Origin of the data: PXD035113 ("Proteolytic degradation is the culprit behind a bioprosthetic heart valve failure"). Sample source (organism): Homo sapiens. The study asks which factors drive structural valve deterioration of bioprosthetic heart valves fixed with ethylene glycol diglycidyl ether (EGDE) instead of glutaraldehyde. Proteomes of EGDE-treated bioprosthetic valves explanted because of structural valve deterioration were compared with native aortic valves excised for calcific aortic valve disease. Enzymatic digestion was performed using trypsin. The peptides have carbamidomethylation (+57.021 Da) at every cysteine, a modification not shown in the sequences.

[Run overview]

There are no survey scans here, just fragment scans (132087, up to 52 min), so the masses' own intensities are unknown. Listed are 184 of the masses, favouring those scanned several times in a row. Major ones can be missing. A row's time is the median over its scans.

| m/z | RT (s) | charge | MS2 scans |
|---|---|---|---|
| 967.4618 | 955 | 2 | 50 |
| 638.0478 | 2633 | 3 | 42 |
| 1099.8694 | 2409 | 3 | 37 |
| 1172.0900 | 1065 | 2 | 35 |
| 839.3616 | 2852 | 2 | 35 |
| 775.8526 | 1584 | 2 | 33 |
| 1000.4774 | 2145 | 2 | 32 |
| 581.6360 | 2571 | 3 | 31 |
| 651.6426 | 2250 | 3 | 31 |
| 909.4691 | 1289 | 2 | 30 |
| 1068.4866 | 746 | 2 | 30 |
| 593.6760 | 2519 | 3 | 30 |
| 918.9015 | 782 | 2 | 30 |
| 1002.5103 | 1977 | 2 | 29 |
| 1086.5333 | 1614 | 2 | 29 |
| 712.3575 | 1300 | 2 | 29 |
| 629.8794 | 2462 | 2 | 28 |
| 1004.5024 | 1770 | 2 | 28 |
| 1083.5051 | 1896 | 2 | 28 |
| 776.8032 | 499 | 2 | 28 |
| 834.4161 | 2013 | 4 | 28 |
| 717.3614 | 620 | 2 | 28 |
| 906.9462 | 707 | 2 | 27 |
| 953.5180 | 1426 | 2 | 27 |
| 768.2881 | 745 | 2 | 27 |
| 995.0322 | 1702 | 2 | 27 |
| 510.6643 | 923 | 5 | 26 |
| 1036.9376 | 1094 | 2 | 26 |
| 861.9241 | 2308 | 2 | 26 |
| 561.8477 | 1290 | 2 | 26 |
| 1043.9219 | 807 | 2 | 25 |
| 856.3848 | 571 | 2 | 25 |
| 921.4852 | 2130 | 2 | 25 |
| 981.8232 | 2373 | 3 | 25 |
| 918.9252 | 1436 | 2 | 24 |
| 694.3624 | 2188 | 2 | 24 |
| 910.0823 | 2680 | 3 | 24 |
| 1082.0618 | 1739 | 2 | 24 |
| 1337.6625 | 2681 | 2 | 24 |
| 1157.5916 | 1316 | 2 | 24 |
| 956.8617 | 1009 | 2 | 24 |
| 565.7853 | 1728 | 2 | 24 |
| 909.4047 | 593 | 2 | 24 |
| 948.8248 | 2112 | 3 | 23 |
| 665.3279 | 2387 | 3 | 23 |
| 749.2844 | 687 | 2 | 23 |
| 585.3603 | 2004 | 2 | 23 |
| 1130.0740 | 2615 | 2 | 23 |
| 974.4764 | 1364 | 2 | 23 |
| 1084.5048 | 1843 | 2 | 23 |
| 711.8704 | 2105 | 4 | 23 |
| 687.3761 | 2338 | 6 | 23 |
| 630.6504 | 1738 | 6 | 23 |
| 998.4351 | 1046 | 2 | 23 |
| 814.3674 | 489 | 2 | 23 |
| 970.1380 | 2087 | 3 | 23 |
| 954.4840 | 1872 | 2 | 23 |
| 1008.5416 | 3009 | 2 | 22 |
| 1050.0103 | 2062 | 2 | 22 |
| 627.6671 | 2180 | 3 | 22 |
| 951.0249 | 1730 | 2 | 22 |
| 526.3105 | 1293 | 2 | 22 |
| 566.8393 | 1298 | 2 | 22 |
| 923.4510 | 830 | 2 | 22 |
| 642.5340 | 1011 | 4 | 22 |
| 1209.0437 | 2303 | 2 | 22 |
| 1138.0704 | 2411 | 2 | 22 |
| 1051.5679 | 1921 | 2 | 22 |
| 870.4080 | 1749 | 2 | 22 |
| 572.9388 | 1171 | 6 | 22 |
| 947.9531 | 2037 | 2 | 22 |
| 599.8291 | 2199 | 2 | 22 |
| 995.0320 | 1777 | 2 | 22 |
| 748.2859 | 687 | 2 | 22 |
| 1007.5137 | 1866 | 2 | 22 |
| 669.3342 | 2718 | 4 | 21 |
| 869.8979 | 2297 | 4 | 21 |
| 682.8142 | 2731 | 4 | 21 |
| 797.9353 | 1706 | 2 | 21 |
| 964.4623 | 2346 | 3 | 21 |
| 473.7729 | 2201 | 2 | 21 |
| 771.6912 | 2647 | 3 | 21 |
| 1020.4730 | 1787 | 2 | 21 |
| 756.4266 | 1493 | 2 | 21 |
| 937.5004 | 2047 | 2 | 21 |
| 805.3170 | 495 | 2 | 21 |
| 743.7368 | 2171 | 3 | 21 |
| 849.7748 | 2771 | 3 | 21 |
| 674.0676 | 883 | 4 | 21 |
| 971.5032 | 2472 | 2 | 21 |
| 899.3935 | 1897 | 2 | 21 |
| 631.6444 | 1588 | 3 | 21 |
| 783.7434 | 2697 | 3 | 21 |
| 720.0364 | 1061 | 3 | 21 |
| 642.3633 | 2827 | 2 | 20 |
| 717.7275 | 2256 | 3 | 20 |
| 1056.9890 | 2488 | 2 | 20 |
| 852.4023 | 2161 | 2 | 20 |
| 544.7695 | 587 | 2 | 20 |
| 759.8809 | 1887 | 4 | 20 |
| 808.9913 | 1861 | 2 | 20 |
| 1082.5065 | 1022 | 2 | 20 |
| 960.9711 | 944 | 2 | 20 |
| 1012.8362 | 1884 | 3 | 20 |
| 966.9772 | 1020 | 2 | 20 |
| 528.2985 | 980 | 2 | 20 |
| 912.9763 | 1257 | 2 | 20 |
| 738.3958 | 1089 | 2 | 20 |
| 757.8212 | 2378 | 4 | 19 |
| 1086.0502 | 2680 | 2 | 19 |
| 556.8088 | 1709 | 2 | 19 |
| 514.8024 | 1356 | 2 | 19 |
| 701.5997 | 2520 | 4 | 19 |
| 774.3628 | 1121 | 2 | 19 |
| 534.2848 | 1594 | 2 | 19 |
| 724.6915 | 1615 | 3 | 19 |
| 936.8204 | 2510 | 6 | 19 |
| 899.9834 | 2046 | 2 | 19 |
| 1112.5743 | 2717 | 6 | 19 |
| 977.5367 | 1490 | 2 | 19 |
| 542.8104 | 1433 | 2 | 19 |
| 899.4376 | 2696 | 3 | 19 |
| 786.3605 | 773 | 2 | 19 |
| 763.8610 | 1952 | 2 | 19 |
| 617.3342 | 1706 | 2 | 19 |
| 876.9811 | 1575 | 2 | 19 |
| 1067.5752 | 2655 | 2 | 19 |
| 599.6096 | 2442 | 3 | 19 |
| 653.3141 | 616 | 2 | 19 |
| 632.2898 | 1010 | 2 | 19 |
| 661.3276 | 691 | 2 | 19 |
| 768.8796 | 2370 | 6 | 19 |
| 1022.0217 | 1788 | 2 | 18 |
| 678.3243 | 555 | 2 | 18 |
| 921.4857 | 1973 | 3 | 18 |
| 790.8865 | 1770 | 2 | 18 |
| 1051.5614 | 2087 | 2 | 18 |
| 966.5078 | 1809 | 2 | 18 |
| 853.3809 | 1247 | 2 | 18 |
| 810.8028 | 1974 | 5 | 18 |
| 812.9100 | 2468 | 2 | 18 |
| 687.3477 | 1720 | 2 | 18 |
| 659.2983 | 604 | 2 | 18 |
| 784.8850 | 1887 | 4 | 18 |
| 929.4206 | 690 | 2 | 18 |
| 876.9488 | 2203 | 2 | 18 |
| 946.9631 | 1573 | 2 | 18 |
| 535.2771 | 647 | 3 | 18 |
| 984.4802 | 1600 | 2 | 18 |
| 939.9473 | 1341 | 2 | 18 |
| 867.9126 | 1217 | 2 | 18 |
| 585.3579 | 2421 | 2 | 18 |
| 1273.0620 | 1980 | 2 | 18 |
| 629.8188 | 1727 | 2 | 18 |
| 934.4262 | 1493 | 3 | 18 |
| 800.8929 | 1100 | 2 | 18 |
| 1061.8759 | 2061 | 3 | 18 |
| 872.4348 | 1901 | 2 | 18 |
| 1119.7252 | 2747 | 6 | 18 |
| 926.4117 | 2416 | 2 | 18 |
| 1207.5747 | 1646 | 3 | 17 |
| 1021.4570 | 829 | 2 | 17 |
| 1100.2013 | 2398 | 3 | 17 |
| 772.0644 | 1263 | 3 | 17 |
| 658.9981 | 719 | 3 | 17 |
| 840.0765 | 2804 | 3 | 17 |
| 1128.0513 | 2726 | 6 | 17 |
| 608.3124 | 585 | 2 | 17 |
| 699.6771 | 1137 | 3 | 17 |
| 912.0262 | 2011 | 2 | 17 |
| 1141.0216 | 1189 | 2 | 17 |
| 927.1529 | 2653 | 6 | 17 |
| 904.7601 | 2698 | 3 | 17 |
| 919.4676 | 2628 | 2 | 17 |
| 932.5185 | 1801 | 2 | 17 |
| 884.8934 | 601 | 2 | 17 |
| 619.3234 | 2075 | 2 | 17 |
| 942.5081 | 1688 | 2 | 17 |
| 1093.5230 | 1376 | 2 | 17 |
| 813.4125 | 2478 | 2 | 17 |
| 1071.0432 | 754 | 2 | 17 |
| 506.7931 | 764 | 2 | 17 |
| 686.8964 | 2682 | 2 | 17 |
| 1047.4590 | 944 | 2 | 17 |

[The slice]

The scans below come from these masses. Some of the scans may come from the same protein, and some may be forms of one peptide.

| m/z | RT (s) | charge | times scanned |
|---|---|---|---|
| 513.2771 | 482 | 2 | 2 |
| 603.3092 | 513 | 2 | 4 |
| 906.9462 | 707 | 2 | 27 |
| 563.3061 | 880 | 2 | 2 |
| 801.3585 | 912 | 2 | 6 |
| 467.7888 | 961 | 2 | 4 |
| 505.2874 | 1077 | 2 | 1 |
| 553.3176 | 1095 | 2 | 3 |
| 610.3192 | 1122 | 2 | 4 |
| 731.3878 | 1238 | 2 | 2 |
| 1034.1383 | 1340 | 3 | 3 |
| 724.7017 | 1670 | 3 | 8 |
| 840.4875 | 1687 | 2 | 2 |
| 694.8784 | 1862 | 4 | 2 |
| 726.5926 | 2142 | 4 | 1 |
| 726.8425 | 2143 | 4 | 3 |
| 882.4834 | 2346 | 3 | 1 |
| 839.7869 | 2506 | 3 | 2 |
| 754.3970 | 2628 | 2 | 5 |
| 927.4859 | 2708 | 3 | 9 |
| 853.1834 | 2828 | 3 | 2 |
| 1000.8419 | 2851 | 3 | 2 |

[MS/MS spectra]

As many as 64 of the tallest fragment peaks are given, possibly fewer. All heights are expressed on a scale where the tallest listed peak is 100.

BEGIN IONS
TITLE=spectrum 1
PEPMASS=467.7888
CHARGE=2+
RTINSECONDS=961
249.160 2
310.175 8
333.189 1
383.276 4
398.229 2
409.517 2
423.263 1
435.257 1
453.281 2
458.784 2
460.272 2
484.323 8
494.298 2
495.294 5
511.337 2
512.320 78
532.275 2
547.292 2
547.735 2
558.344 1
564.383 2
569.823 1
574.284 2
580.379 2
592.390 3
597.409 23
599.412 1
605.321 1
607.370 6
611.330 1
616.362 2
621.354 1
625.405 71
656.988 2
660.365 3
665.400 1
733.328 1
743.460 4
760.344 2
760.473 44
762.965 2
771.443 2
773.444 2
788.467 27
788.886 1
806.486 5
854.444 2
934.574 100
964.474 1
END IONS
Sequences that fit: {"RLIELYK": "75%", "none of these": "25%"}
Fragment ions: 310.175 y2; 423.263 y3; 665.400 y5; 383.276 b3; 512.320 b4; 625.405 b5; 788.467 b6; 760.473 y6-H2O; 495.294 b4-NH3; 771.443 b6-NH3; 484.323 a4; 597.409 a5; 458.784 prec-H2O 2+; 934.574 prec

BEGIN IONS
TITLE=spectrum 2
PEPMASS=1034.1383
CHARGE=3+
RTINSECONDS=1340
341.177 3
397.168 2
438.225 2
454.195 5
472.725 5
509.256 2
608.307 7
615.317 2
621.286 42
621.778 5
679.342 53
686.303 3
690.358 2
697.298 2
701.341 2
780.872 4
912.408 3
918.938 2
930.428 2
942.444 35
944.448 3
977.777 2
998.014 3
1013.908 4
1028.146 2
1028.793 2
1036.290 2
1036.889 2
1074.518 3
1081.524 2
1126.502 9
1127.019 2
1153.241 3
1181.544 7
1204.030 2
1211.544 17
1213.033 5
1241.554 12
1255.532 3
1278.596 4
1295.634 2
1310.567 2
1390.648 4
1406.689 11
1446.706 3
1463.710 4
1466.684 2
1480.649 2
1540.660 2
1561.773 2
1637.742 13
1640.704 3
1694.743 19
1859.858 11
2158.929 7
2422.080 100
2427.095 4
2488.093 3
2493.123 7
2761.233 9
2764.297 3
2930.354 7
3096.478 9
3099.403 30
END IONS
Sequences that fit: {"GLP(ox)GPP(ox)GAP(ox)GPQGFQGPP(ox)GEP(ox)GEP(ox)GASGPMGPR": "35%", "none of these": "65%"}
Fragment ions: 701.341 y7; 942.444 y10; 1241.554 y13; 621.286 y13 2+; 1540.660 y16; 1637.742 y17; 1694.743 y18; 1126.502 y23 2+; 2422.080 y25; 1211.544 y25 2+; 2493.123 y26; 2930.354 y31; 341.177 b4; 608.307 b7; 679.342 b8; 1074.518 b12; 1278.596 b14; 1406.689 b15; 1463.710 b16; 1859.858 b20; 2158.929 b23; 1028.146 prec-H2O 3+

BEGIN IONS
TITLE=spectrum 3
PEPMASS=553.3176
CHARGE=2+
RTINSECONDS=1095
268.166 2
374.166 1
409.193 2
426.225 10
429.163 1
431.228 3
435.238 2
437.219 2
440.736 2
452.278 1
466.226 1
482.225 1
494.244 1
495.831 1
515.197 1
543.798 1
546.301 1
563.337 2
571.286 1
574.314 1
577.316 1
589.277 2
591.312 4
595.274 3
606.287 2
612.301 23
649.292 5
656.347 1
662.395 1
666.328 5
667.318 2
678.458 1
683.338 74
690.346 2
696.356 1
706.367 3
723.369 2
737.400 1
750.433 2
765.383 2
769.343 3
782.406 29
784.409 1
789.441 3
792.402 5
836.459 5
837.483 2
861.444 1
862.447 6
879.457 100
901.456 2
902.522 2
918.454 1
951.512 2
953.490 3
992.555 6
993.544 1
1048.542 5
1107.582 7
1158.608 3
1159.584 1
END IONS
Sequences that fit: {"ILPVAWHNR": "99%"}
Fragment ions: 426.225 y3; 612.301 y4; 683.338 y5; 782.406 y6; 879.457 y7; 992.555 y8; 409.193 y3-NH3; 595.274 y4-NH3; 765.383 y6-NH3; 662.395 b6-H2O; 268.166 internal PVA

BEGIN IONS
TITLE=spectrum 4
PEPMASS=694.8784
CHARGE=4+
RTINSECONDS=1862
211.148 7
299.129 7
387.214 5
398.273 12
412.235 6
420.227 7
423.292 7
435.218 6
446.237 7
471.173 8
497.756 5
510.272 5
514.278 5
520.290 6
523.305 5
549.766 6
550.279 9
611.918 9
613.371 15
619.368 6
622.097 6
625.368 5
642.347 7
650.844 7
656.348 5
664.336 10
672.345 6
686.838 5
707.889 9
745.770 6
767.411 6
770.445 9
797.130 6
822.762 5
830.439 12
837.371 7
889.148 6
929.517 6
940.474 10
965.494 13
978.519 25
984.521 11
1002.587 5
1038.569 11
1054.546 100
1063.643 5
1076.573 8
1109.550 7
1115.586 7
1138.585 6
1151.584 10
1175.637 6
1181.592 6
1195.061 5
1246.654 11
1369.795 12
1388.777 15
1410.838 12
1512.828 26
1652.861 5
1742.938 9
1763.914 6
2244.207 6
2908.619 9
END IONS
Sequences that fit: {"IEEIRLEGNPIVLGKHPNSFICLK": "90%"}
Fragment ions: 420.227 y3; 767.411 y6; 978.519 y8; 1115.586 y9; 650.844 y11 2+; 1512.828 y13; 1054.546 b9; 1151.584 b10; 2244.207 b20; 549.766 y9-NH3 2+; 398.273 internal VLGK

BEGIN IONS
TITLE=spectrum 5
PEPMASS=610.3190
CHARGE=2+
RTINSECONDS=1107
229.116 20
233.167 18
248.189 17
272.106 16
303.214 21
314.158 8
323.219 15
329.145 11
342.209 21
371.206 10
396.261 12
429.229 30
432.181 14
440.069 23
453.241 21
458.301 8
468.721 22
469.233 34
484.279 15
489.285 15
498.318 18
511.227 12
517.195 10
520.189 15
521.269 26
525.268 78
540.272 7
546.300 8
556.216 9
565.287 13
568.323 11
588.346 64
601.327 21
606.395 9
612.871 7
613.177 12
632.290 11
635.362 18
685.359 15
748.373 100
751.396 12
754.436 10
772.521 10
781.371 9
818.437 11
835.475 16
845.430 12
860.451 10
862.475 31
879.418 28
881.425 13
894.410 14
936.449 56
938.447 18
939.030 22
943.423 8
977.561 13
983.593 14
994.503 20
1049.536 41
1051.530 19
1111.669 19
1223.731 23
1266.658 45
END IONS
Sequences that fit: {"GLLGMCVGEKR": "99%"}
Fragment ions: 303.214 y2; 489.285 y4; 588.346 y5; 748.373 y6; 879.418 y7; 936.449 y8; 468.721 y8 2+; 1049.536 y9; 525.268 y9 2+; 632.290 b6

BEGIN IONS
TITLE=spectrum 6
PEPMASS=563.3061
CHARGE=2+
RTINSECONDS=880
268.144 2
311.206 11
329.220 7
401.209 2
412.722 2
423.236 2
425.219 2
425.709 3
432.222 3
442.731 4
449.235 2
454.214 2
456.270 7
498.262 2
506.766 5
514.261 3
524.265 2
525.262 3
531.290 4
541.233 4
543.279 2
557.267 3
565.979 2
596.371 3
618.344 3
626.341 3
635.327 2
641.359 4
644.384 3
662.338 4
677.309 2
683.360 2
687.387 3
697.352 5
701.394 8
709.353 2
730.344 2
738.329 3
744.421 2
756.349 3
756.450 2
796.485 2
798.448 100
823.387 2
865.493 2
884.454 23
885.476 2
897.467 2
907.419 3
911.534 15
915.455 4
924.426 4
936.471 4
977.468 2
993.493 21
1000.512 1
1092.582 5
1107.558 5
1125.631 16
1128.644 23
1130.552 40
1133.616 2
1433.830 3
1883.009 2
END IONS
Sequences that fit: no confident match
Some peaks fit a peptide that may have been co-isolated: SKLPGIVAEGR [z=2] - 329.220 b3; 432.222 y4; 531.290 y5; 701.394 y7; 798.448 y8; 911.534 y9

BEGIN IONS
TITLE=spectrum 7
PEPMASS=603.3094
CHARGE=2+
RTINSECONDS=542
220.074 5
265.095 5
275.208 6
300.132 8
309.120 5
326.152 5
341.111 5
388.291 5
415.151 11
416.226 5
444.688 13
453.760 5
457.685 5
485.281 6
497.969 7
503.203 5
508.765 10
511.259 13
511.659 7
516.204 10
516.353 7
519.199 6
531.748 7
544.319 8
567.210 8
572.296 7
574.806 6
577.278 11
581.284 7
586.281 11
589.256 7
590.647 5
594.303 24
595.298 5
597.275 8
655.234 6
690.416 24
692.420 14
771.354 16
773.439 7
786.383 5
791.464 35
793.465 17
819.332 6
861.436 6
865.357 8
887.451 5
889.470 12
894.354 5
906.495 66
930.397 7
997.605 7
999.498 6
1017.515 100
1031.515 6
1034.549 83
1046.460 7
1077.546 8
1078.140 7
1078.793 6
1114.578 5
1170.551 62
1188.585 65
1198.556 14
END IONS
Sequences that fit: {"GNQESKKADTK": "90%"}
Fragment ions: 690.416 y6; 906.495 y8; 1034.549 y9; 574.806 y10 2+; 300.132 b3; 516.204 b5; 544.319 y5-H2O; 889.470 y8-NH3; 1017.515 y9-NH3; 508.765 y9-H2O 2+; 594.303 prec-H2O 2+

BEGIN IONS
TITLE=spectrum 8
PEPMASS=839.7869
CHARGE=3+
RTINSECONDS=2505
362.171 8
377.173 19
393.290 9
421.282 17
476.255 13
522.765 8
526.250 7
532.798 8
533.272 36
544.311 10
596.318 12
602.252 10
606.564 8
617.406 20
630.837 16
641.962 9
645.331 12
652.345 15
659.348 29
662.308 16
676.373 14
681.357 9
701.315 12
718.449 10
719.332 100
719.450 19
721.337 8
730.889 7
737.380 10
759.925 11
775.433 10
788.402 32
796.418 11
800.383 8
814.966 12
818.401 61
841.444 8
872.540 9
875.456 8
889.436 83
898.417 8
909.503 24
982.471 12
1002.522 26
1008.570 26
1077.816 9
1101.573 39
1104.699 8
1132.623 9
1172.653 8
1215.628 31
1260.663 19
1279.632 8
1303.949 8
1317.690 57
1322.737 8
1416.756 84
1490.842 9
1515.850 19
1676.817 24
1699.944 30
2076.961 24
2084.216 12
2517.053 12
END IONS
Sequences that fit: {"LPPLPVTPGMEGAGVVIAVGEGVSDR": "99%"}
Fragment ions: 377.173 y3; 476.255 y4; 533.272 y5; 662.308 y6; 719.332 y7; 818.401 y8; 889.436 y9; 1002.522 y10; 1101.573 y11; 421.282 b4; 617.406 b6; 718.449 b7; 1132.623 b11; 1260.663 b13; 1317.690 b14; 1416.756 b15; 1515.850 b16; 1699.944 b18; 701.315 y7-H2O; 800.383 y8-H2O

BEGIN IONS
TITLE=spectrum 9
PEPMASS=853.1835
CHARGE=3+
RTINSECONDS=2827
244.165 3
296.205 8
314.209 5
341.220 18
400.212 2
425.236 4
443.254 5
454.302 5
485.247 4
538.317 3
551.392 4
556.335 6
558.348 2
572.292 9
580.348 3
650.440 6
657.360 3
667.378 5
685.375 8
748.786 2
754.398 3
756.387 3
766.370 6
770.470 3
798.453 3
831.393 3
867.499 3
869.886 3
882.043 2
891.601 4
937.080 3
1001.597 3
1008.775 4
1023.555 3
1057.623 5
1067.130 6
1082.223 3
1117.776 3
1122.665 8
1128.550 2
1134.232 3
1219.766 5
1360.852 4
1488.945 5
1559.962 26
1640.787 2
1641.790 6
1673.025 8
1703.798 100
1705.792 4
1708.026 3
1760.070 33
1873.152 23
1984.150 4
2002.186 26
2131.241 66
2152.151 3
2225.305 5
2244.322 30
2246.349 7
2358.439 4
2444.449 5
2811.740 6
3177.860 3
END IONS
Sequences that fit: {"LSLLEELSLAENQLLKLPVLPPK": "90%"}
Fragment ions: 244.165 y2; 341.220 y3; 454.302 y4; 891.601 y8; 1117.776 y10; 1559.962 y14; 1673.025 y15; 1760.070 y16; 1873.152 y17; 937.080 y17 2+; 2002.186 y18; 1001.597 y18 2+; 2131.241 y19; 2244.322 y20; 1122.665 y20 2+; 2444.449 y22; 314.209 b3; 556.335 b5; 685.375 b6; 798.453 b7; 1057.623 y19-NH3 2+; 538.317 b5-H2O; 667.378 b6-H2O; 770.470 a7

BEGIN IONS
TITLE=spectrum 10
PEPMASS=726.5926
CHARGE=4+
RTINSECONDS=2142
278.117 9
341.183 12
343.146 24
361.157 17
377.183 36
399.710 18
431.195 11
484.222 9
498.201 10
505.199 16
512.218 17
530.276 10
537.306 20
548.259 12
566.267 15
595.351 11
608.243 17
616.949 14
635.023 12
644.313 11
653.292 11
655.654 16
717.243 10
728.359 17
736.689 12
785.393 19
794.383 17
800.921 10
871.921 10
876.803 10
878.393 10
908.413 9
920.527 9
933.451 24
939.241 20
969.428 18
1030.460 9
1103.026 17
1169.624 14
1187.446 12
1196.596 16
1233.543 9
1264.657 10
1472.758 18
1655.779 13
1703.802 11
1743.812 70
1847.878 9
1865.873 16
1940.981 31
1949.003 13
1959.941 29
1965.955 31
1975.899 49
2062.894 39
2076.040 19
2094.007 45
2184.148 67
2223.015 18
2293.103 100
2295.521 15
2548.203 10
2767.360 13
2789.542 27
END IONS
Sequences that fit: {"AYNYVAQEVDDYHAFQTLTHIYNK": "90%"}
Fragment ions: 537.306 y4; 1264.657 y10; 1472.758 y12; 1865.873 y15; 933.451 y15 2+; 655.654 y16 3+; 2094.007 y17; 2293.103 y19; 1196.596 y20 2+; 512.218 b4; 728.359 y12-NH3 2+; 1847.878 y15-H2O; 1103.026 y18-NH3 2+; 484.222 a4; 377.183 internal NYV

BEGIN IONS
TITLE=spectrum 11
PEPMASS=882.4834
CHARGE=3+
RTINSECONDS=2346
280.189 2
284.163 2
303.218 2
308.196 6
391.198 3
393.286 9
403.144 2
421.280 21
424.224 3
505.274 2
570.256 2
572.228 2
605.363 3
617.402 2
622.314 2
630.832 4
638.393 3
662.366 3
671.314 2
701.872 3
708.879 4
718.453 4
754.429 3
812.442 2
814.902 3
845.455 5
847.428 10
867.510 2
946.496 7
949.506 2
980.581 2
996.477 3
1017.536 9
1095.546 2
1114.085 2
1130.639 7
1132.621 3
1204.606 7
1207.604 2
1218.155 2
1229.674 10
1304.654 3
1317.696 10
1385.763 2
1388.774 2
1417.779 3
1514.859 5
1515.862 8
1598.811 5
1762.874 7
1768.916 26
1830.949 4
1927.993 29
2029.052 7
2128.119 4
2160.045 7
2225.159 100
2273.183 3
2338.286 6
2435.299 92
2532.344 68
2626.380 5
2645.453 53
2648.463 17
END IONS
Relative to scan 8, the neutral mass is about 128.09 Da heavier. The peaks in common include scan 8's b4, b6, b7, b11 and b14. Shifted by that mass: that scan's y3 to 505.274 (y4 here), y7 to 847.428 (y8 here), y8 to 946.496 (y9 here), y9 to 1017.536 (y10 here), y11 to 1229.674 (y12 here).
Sequences that fit: {"LPPLPVTPGMEGAGVVIAVGEGVSDRK": "99%"}
Fragment ions: 303.218 y2; 505.274 y4; 847.428 y8; 424.224 y8 2+; 946.496 y9; 1017.536 y10; 1229.674 y12; 1385.763 y14; 1830.949 y19; 1927.993 y20; 2029.052 y21; 2128.119 y22; 2225.159 y23; 2338.286 y24; 2435.299 y25; 1218.155 y25 2+; 812.442 y25 3+; 2532.344 y26; 308.196 b3; 421.280 b4; 617.402 b6; 718.453 b7; 1132.621 b11; 1317.696 b14; 393.286 a4; 2645.453 prec; 605.363 internal PPLPVT

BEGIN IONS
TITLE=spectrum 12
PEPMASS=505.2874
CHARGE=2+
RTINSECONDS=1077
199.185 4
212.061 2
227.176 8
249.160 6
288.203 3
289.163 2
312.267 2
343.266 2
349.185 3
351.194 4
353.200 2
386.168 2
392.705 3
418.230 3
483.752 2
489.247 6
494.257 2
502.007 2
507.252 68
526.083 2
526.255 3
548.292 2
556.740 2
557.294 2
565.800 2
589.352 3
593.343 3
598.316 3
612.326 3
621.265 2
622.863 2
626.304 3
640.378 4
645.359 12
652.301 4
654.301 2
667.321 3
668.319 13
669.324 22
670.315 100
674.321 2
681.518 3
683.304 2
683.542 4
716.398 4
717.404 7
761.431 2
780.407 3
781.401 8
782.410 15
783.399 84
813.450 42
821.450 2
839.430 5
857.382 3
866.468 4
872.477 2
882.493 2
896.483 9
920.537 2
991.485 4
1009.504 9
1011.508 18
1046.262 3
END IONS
Sequences that fit: {"ILSD(-h2o)DVPIR": "20%", "ILSDD(-h2o)VPIR": "20%", "ILS(-h2o)DDVPIR": "15%", "none of these": "45%"}
Fragment ions, assuming the first: 288.203 y2; 783.399 y7; 896.483 y8; 227.176 b2; 526.255 b5

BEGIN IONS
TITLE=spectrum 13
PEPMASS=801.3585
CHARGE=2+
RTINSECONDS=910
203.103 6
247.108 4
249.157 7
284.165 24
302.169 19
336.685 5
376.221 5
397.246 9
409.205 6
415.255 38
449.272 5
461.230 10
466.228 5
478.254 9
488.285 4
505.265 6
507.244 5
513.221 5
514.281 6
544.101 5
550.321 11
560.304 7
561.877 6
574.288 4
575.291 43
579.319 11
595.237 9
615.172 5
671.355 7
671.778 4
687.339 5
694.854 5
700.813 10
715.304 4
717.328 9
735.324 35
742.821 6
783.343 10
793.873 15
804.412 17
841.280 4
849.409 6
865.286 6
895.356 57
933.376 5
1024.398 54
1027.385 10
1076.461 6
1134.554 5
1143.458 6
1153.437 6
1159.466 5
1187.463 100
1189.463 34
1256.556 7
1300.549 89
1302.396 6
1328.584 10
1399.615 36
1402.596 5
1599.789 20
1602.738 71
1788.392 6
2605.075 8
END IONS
Sequences that fit: {"RNVDNNPGCLCVPS": "65%", "RNVDNNPGCCLVPS": "25%"}
Fragment ions, assuming the first: 203.103 y2; 302.169 y3; 575.291 y5; 735.324 y6; 1300.549 b11; 1399.615 b12; 284.165 y3-H2O; 849.409 b8-H2O

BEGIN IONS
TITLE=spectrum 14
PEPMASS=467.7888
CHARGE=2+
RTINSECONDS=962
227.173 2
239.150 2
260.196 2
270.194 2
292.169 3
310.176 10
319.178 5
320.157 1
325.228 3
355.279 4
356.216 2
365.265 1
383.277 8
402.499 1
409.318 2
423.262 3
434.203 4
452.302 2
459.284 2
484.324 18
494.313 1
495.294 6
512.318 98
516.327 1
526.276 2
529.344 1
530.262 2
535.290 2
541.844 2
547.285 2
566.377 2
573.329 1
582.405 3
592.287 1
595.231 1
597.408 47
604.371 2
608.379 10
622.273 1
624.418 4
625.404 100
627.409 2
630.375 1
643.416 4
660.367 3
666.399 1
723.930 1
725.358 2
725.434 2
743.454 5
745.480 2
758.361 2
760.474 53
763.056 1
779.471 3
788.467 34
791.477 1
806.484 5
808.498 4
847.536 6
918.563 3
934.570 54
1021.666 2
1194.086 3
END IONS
Sequences that fit: {"RLIELYK": "70%", "none of these": "30%"}
Fragment ions: 310.176 y2; 423.262 y3; 270.194 b2; 383.277 b3; 512.318 b4; 625.404 b5; 788.467 b6; 365.265 b3-H2O; 494.313 b4-H2O; 495.294 b4-NH3; 608.379 b5-NH3; 355.279 a3; 484.324 a4; 597.408 a5; 760.474 a6; 934.570 prec; 356.216 internal LIE

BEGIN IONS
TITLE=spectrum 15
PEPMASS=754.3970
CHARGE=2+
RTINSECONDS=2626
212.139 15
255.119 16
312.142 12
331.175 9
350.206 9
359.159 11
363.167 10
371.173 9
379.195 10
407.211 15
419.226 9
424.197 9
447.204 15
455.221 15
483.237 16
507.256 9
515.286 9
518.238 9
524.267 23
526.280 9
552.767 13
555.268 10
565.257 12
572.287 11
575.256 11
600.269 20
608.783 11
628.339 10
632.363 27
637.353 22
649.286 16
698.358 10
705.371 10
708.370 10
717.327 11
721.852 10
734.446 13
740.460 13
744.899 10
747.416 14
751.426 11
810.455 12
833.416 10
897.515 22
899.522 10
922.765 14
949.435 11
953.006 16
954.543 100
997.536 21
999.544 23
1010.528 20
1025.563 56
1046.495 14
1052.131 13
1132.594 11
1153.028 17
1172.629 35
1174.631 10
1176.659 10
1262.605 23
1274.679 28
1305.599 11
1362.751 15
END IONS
Sequences that fit: {"FSTFAGFLLFETK": "99%"}
Fragment ions: 524.267 y4; 637.353 y5; 897.515 y7; 954.543 y8; 1025.563 y9; 1172.629 y10; 628.339 y11-H2O 2+

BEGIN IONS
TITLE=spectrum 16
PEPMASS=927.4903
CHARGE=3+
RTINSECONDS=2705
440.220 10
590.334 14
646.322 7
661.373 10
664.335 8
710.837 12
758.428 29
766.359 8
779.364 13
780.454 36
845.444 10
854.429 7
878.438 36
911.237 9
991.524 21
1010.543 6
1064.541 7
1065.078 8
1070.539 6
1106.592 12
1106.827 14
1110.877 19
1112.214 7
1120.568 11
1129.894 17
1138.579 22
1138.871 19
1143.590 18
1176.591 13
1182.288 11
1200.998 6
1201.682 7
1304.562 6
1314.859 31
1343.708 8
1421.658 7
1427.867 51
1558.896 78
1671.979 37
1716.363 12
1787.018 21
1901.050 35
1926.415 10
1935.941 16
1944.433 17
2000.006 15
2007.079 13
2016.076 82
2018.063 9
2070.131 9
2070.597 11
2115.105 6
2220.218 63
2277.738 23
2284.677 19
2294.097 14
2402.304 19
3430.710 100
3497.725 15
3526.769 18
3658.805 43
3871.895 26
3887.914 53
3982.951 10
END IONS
Sequences that fit: {"GVPLHCLHGLRGIYSQLETLICSR isolated at M+1": "60%", "none of these": "40%"}
Fragment ions: 878.438 y7; 991.524 y8; 1138.579 y19 2+; 664.335 b6; 646.322 b6-H2O; 2115.105 b19-NH3

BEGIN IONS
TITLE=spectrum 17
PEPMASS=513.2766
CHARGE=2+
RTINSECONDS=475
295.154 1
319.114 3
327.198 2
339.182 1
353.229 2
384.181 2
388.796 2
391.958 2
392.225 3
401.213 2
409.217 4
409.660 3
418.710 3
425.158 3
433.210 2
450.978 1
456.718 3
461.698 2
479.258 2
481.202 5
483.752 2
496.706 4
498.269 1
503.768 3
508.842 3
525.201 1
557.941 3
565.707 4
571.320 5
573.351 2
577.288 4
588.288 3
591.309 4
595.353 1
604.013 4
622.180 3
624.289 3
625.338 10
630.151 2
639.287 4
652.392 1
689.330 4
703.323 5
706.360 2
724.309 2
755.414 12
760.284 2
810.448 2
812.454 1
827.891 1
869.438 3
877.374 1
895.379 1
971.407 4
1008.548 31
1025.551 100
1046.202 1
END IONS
Sequences that fit: {"NRPSGIPER": "30%", "none of these": "70%"}
Fragment ions: 401.213 y3; 571.320 y5; 755.414 y7; 625.338 b6; 384.181 y3-NH3; 1025.551 prec

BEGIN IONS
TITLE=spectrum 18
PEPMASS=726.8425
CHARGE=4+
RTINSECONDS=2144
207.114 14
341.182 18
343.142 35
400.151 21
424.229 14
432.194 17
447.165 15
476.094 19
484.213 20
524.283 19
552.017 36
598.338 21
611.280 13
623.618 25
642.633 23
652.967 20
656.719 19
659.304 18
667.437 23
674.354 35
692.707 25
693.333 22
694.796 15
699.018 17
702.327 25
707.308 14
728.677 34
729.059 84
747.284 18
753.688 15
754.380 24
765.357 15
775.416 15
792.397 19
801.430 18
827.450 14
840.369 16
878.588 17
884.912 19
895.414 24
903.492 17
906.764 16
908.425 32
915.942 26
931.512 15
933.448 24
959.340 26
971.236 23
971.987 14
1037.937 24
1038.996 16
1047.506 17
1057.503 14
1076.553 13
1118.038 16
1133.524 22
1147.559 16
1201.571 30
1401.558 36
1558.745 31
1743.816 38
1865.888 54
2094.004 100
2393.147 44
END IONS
Sequences that fit: {"AYNYVAQ(deam)EVDDYHAFQTLTHIYNK": "35%", "AYN(deam)YVAQEVDDYHAFQTLTHIYNK": "10%", "AYNYVAQEVDDYHAFQTLTHIYNK isolated at M+1": "5%", "none of these": "50%"}
Fragment ions, assuming the first: 674.354 y5; 775.416 y6; 1865.888 y15; 933.448 y15 2+; 2094.004 y17; 1047.506 y17 2+; 1147.559 y19 2+; 765.357 y19 3+; 2393.147 y20; 611.280 b5; 1038.996 y17-NH3 2+; 207.114 a2

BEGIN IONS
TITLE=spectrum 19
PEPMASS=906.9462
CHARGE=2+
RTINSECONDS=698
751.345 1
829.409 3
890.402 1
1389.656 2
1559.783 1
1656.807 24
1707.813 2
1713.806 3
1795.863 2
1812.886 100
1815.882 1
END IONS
Sequences that fit: {"VGPP(ox)GPSGNAGPP(ox)GPP(ox)GPAGK": "25%", "none of these": "75%"}
Fragment ions: 1389.656 y16; 1656.807 y19; 1713.806 y20; 890.402 b11-NH3; 1812.886 prec

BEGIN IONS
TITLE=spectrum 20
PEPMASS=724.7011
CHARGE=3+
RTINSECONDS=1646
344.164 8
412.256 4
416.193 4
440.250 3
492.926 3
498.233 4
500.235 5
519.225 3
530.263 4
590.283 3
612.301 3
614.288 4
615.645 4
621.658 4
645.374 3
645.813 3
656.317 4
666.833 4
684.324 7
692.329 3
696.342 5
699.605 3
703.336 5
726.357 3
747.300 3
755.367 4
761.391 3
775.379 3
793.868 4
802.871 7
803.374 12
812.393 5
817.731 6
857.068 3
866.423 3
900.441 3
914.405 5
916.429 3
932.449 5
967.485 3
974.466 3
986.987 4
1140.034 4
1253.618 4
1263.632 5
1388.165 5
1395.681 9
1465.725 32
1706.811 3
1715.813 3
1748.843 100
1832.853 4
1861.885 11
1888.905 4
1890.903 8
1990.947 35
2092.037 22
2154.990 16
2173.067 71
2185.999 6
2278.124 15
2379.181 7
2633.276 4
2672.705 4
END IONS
Sequences that fit: not identified

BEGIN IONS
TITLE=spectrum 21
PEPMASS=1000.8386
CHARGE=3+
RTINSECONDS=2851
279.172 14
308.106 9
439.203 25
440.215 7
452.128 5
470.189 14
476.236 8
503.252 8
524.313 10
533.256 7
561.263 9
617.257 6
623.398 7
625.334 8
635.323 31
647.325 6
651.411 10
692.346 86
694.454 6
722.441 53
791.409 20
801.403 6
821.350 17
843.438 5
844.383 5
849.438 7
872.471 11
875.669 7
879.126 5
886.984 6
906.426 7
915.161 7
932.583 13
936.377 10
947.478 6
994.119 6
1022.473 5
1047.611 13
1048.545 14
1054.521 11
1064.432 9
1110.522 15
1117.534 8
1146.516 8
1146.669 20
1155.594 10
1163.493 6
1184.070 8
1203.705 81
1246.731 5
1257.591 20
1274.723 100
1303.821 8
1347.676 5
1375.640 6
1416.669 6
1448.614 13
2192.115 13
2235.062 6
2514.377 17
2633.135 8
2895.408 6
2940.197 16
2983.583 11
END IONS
Sequences that fit: {"LPIIDVAPLDVGAPDQEFGFDVGPVCFL": "99%"}
Fragment ions: 279.172 y2; 439.203 y3; 635.323 y5; 692.346 y6; 791.409 y7; 906.426 y8; 1110.522 y10; 1257.591 y11; 651.411 b6; 722.441 b7; 932.583 b9; 1047.611 b10; 1146.669 b11; 1203.705 b12; 1274.723 b13; 2192.115 b21-H2O; 694.454 a7; 308.106 internal CF; 470.189 internal PDQE; 617.257 internal PDQEF

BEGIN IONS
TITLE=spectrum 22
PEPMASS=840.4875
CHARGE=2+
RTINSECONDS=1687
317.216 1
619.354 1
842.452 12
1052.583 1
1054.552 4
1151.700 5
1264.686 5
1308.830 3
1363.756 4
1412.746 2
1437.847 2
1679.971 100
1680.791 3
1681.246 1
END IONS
Sequences that fit: {"IEEIRLEGNPIVLGK": "90%"}
Fragment ions: 317.216 y3; 1437.847 y13; 1054.552 b9; 1264.686 b11; 1363.756 b12; 1679.971 prec

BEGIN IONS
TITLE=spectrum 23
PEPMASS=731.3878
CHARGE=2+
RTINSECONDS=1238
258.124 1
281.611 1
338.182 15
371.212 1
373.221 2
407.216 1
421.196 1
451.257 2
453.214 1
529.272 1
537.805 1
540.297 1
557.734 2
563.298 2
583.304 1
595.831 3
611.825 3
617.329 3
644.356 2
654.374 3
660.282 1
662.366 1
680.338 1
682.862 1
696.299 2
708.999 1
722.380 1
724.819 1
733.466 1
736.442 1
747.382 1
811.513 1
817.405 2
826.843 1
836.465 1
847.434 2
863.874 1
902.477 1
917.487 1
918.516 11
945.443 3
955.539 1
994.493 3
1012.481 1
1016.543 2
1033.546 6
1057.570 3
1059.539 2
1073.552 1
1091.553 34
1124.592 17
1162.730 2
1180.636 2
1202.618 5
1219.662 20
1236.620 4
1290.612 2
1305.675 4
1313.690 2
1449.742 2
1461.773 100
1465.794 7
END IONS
Sequences that fit: {"ILSDDVPIRDYR": "90%"}
Fragment ions: 338.182 y2; 453.214 y3; 918.516 y7; 1033.546 y8; 1124.592 b10; 451.257 y7-NH3 2+; 1461.773 prec

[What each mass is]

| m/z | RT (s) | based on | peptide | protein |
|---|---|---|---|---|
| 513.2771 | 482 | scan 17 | NRPSGIPER (only a guess) | IGLV3-9 (or a close relative), if the peptide is right |
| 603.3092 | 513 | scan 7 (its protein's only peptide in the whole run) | GNQESKKADTK | TNN (rests on one peptide) |
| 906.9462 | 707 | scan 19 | VGPP(ox)GPSGNAGPP(ox)GPP(ox)GPAGK (only a guess) | COL1A1, if the peptide is right |
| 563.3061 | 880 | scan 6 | unlabelled | - |
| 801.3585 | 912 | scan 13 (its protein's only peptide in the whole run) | RNVDNNPGCLCVPS (uncertain) | Isoform 3 of Uncharacterized protein encoded by LINC01547 (P58512-3), if the peptide is right (rests on one peptide) |
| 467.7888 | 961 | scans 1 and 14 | RLIELYK (uncertain) | - |
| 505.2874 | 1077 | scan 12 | ILSD(-h2o)DVPIR (only a guess) | RAD23A, if the peptide is right |
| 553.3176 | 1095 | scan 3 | ILPVAWHNR | MFGE8 |
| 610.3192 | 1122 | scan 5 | GLLGMCVGEKR | FKBP9 |
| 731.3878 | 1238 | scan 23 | ILSDDVPIRDYR | RAD23A |
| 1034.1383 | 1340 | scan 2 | GLP(ox)GPP(ox)GAP(ox)GPQGFQGPP(ox)GEP(ox)GEP(ox)GASGPMGPR (only a guess) | COL1A1, if the peptide is right |
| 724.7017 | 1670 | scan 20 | unlabelled | - |
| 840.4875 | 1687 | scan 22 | IEEIRLEGNPIVLGK | OGN |
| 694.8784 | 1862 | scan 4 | IEEIRLEGNPIVLGKHPNSFICLK | OGN |
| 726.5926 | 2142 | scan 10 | AYNYVAQEVDDYHAFQTLTHIYNK | UGGT1 |
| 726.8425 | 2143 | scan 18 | AYNYVAQ(deam)EVDDYHAFQTLTHIYNK (only a guess) | UGGT1, if the peptide is right |
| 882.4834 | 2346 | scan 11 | LPPLPVTPGMEGAGVVIAVGEGVSDRK | VAT1 |
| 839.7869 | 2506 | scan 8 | LPPLPVTPGMEGAGVVIAVGEGVSDR | VAT1 |
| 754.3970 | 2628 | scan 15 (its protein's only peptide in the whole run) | FSTFAGFLLFETK | C1QTNF3 (rests on one peptide) |
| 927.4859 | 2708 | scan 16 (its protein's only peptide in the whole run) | GVPLHCLHGLRGIYSQLETLICSR isolated at M+1 (uncertain) | STK11IP, if the peptide is right (rests on one peptide) |
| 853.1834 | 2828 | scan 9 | LSLLEELSLAENQLLKLPVLPPK | OGN |
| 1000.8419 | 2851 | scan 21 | LPIIDVAPLDVGAPDQEFGFDVGPVCFL | COL1A1 |

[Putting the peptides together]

- Scans 4, 9 and 22: 3 peptides of Mimecan (OGN, P20774). These scans cover residues 166-188 and 267-290 of its 298 residues.
- Scans 8 and 11: 2 peptides of Synaptic vesicle membrane protein VAT-1 homolog (VAT1, Q99536). These scans cover residues 103-129 of its 393 residues.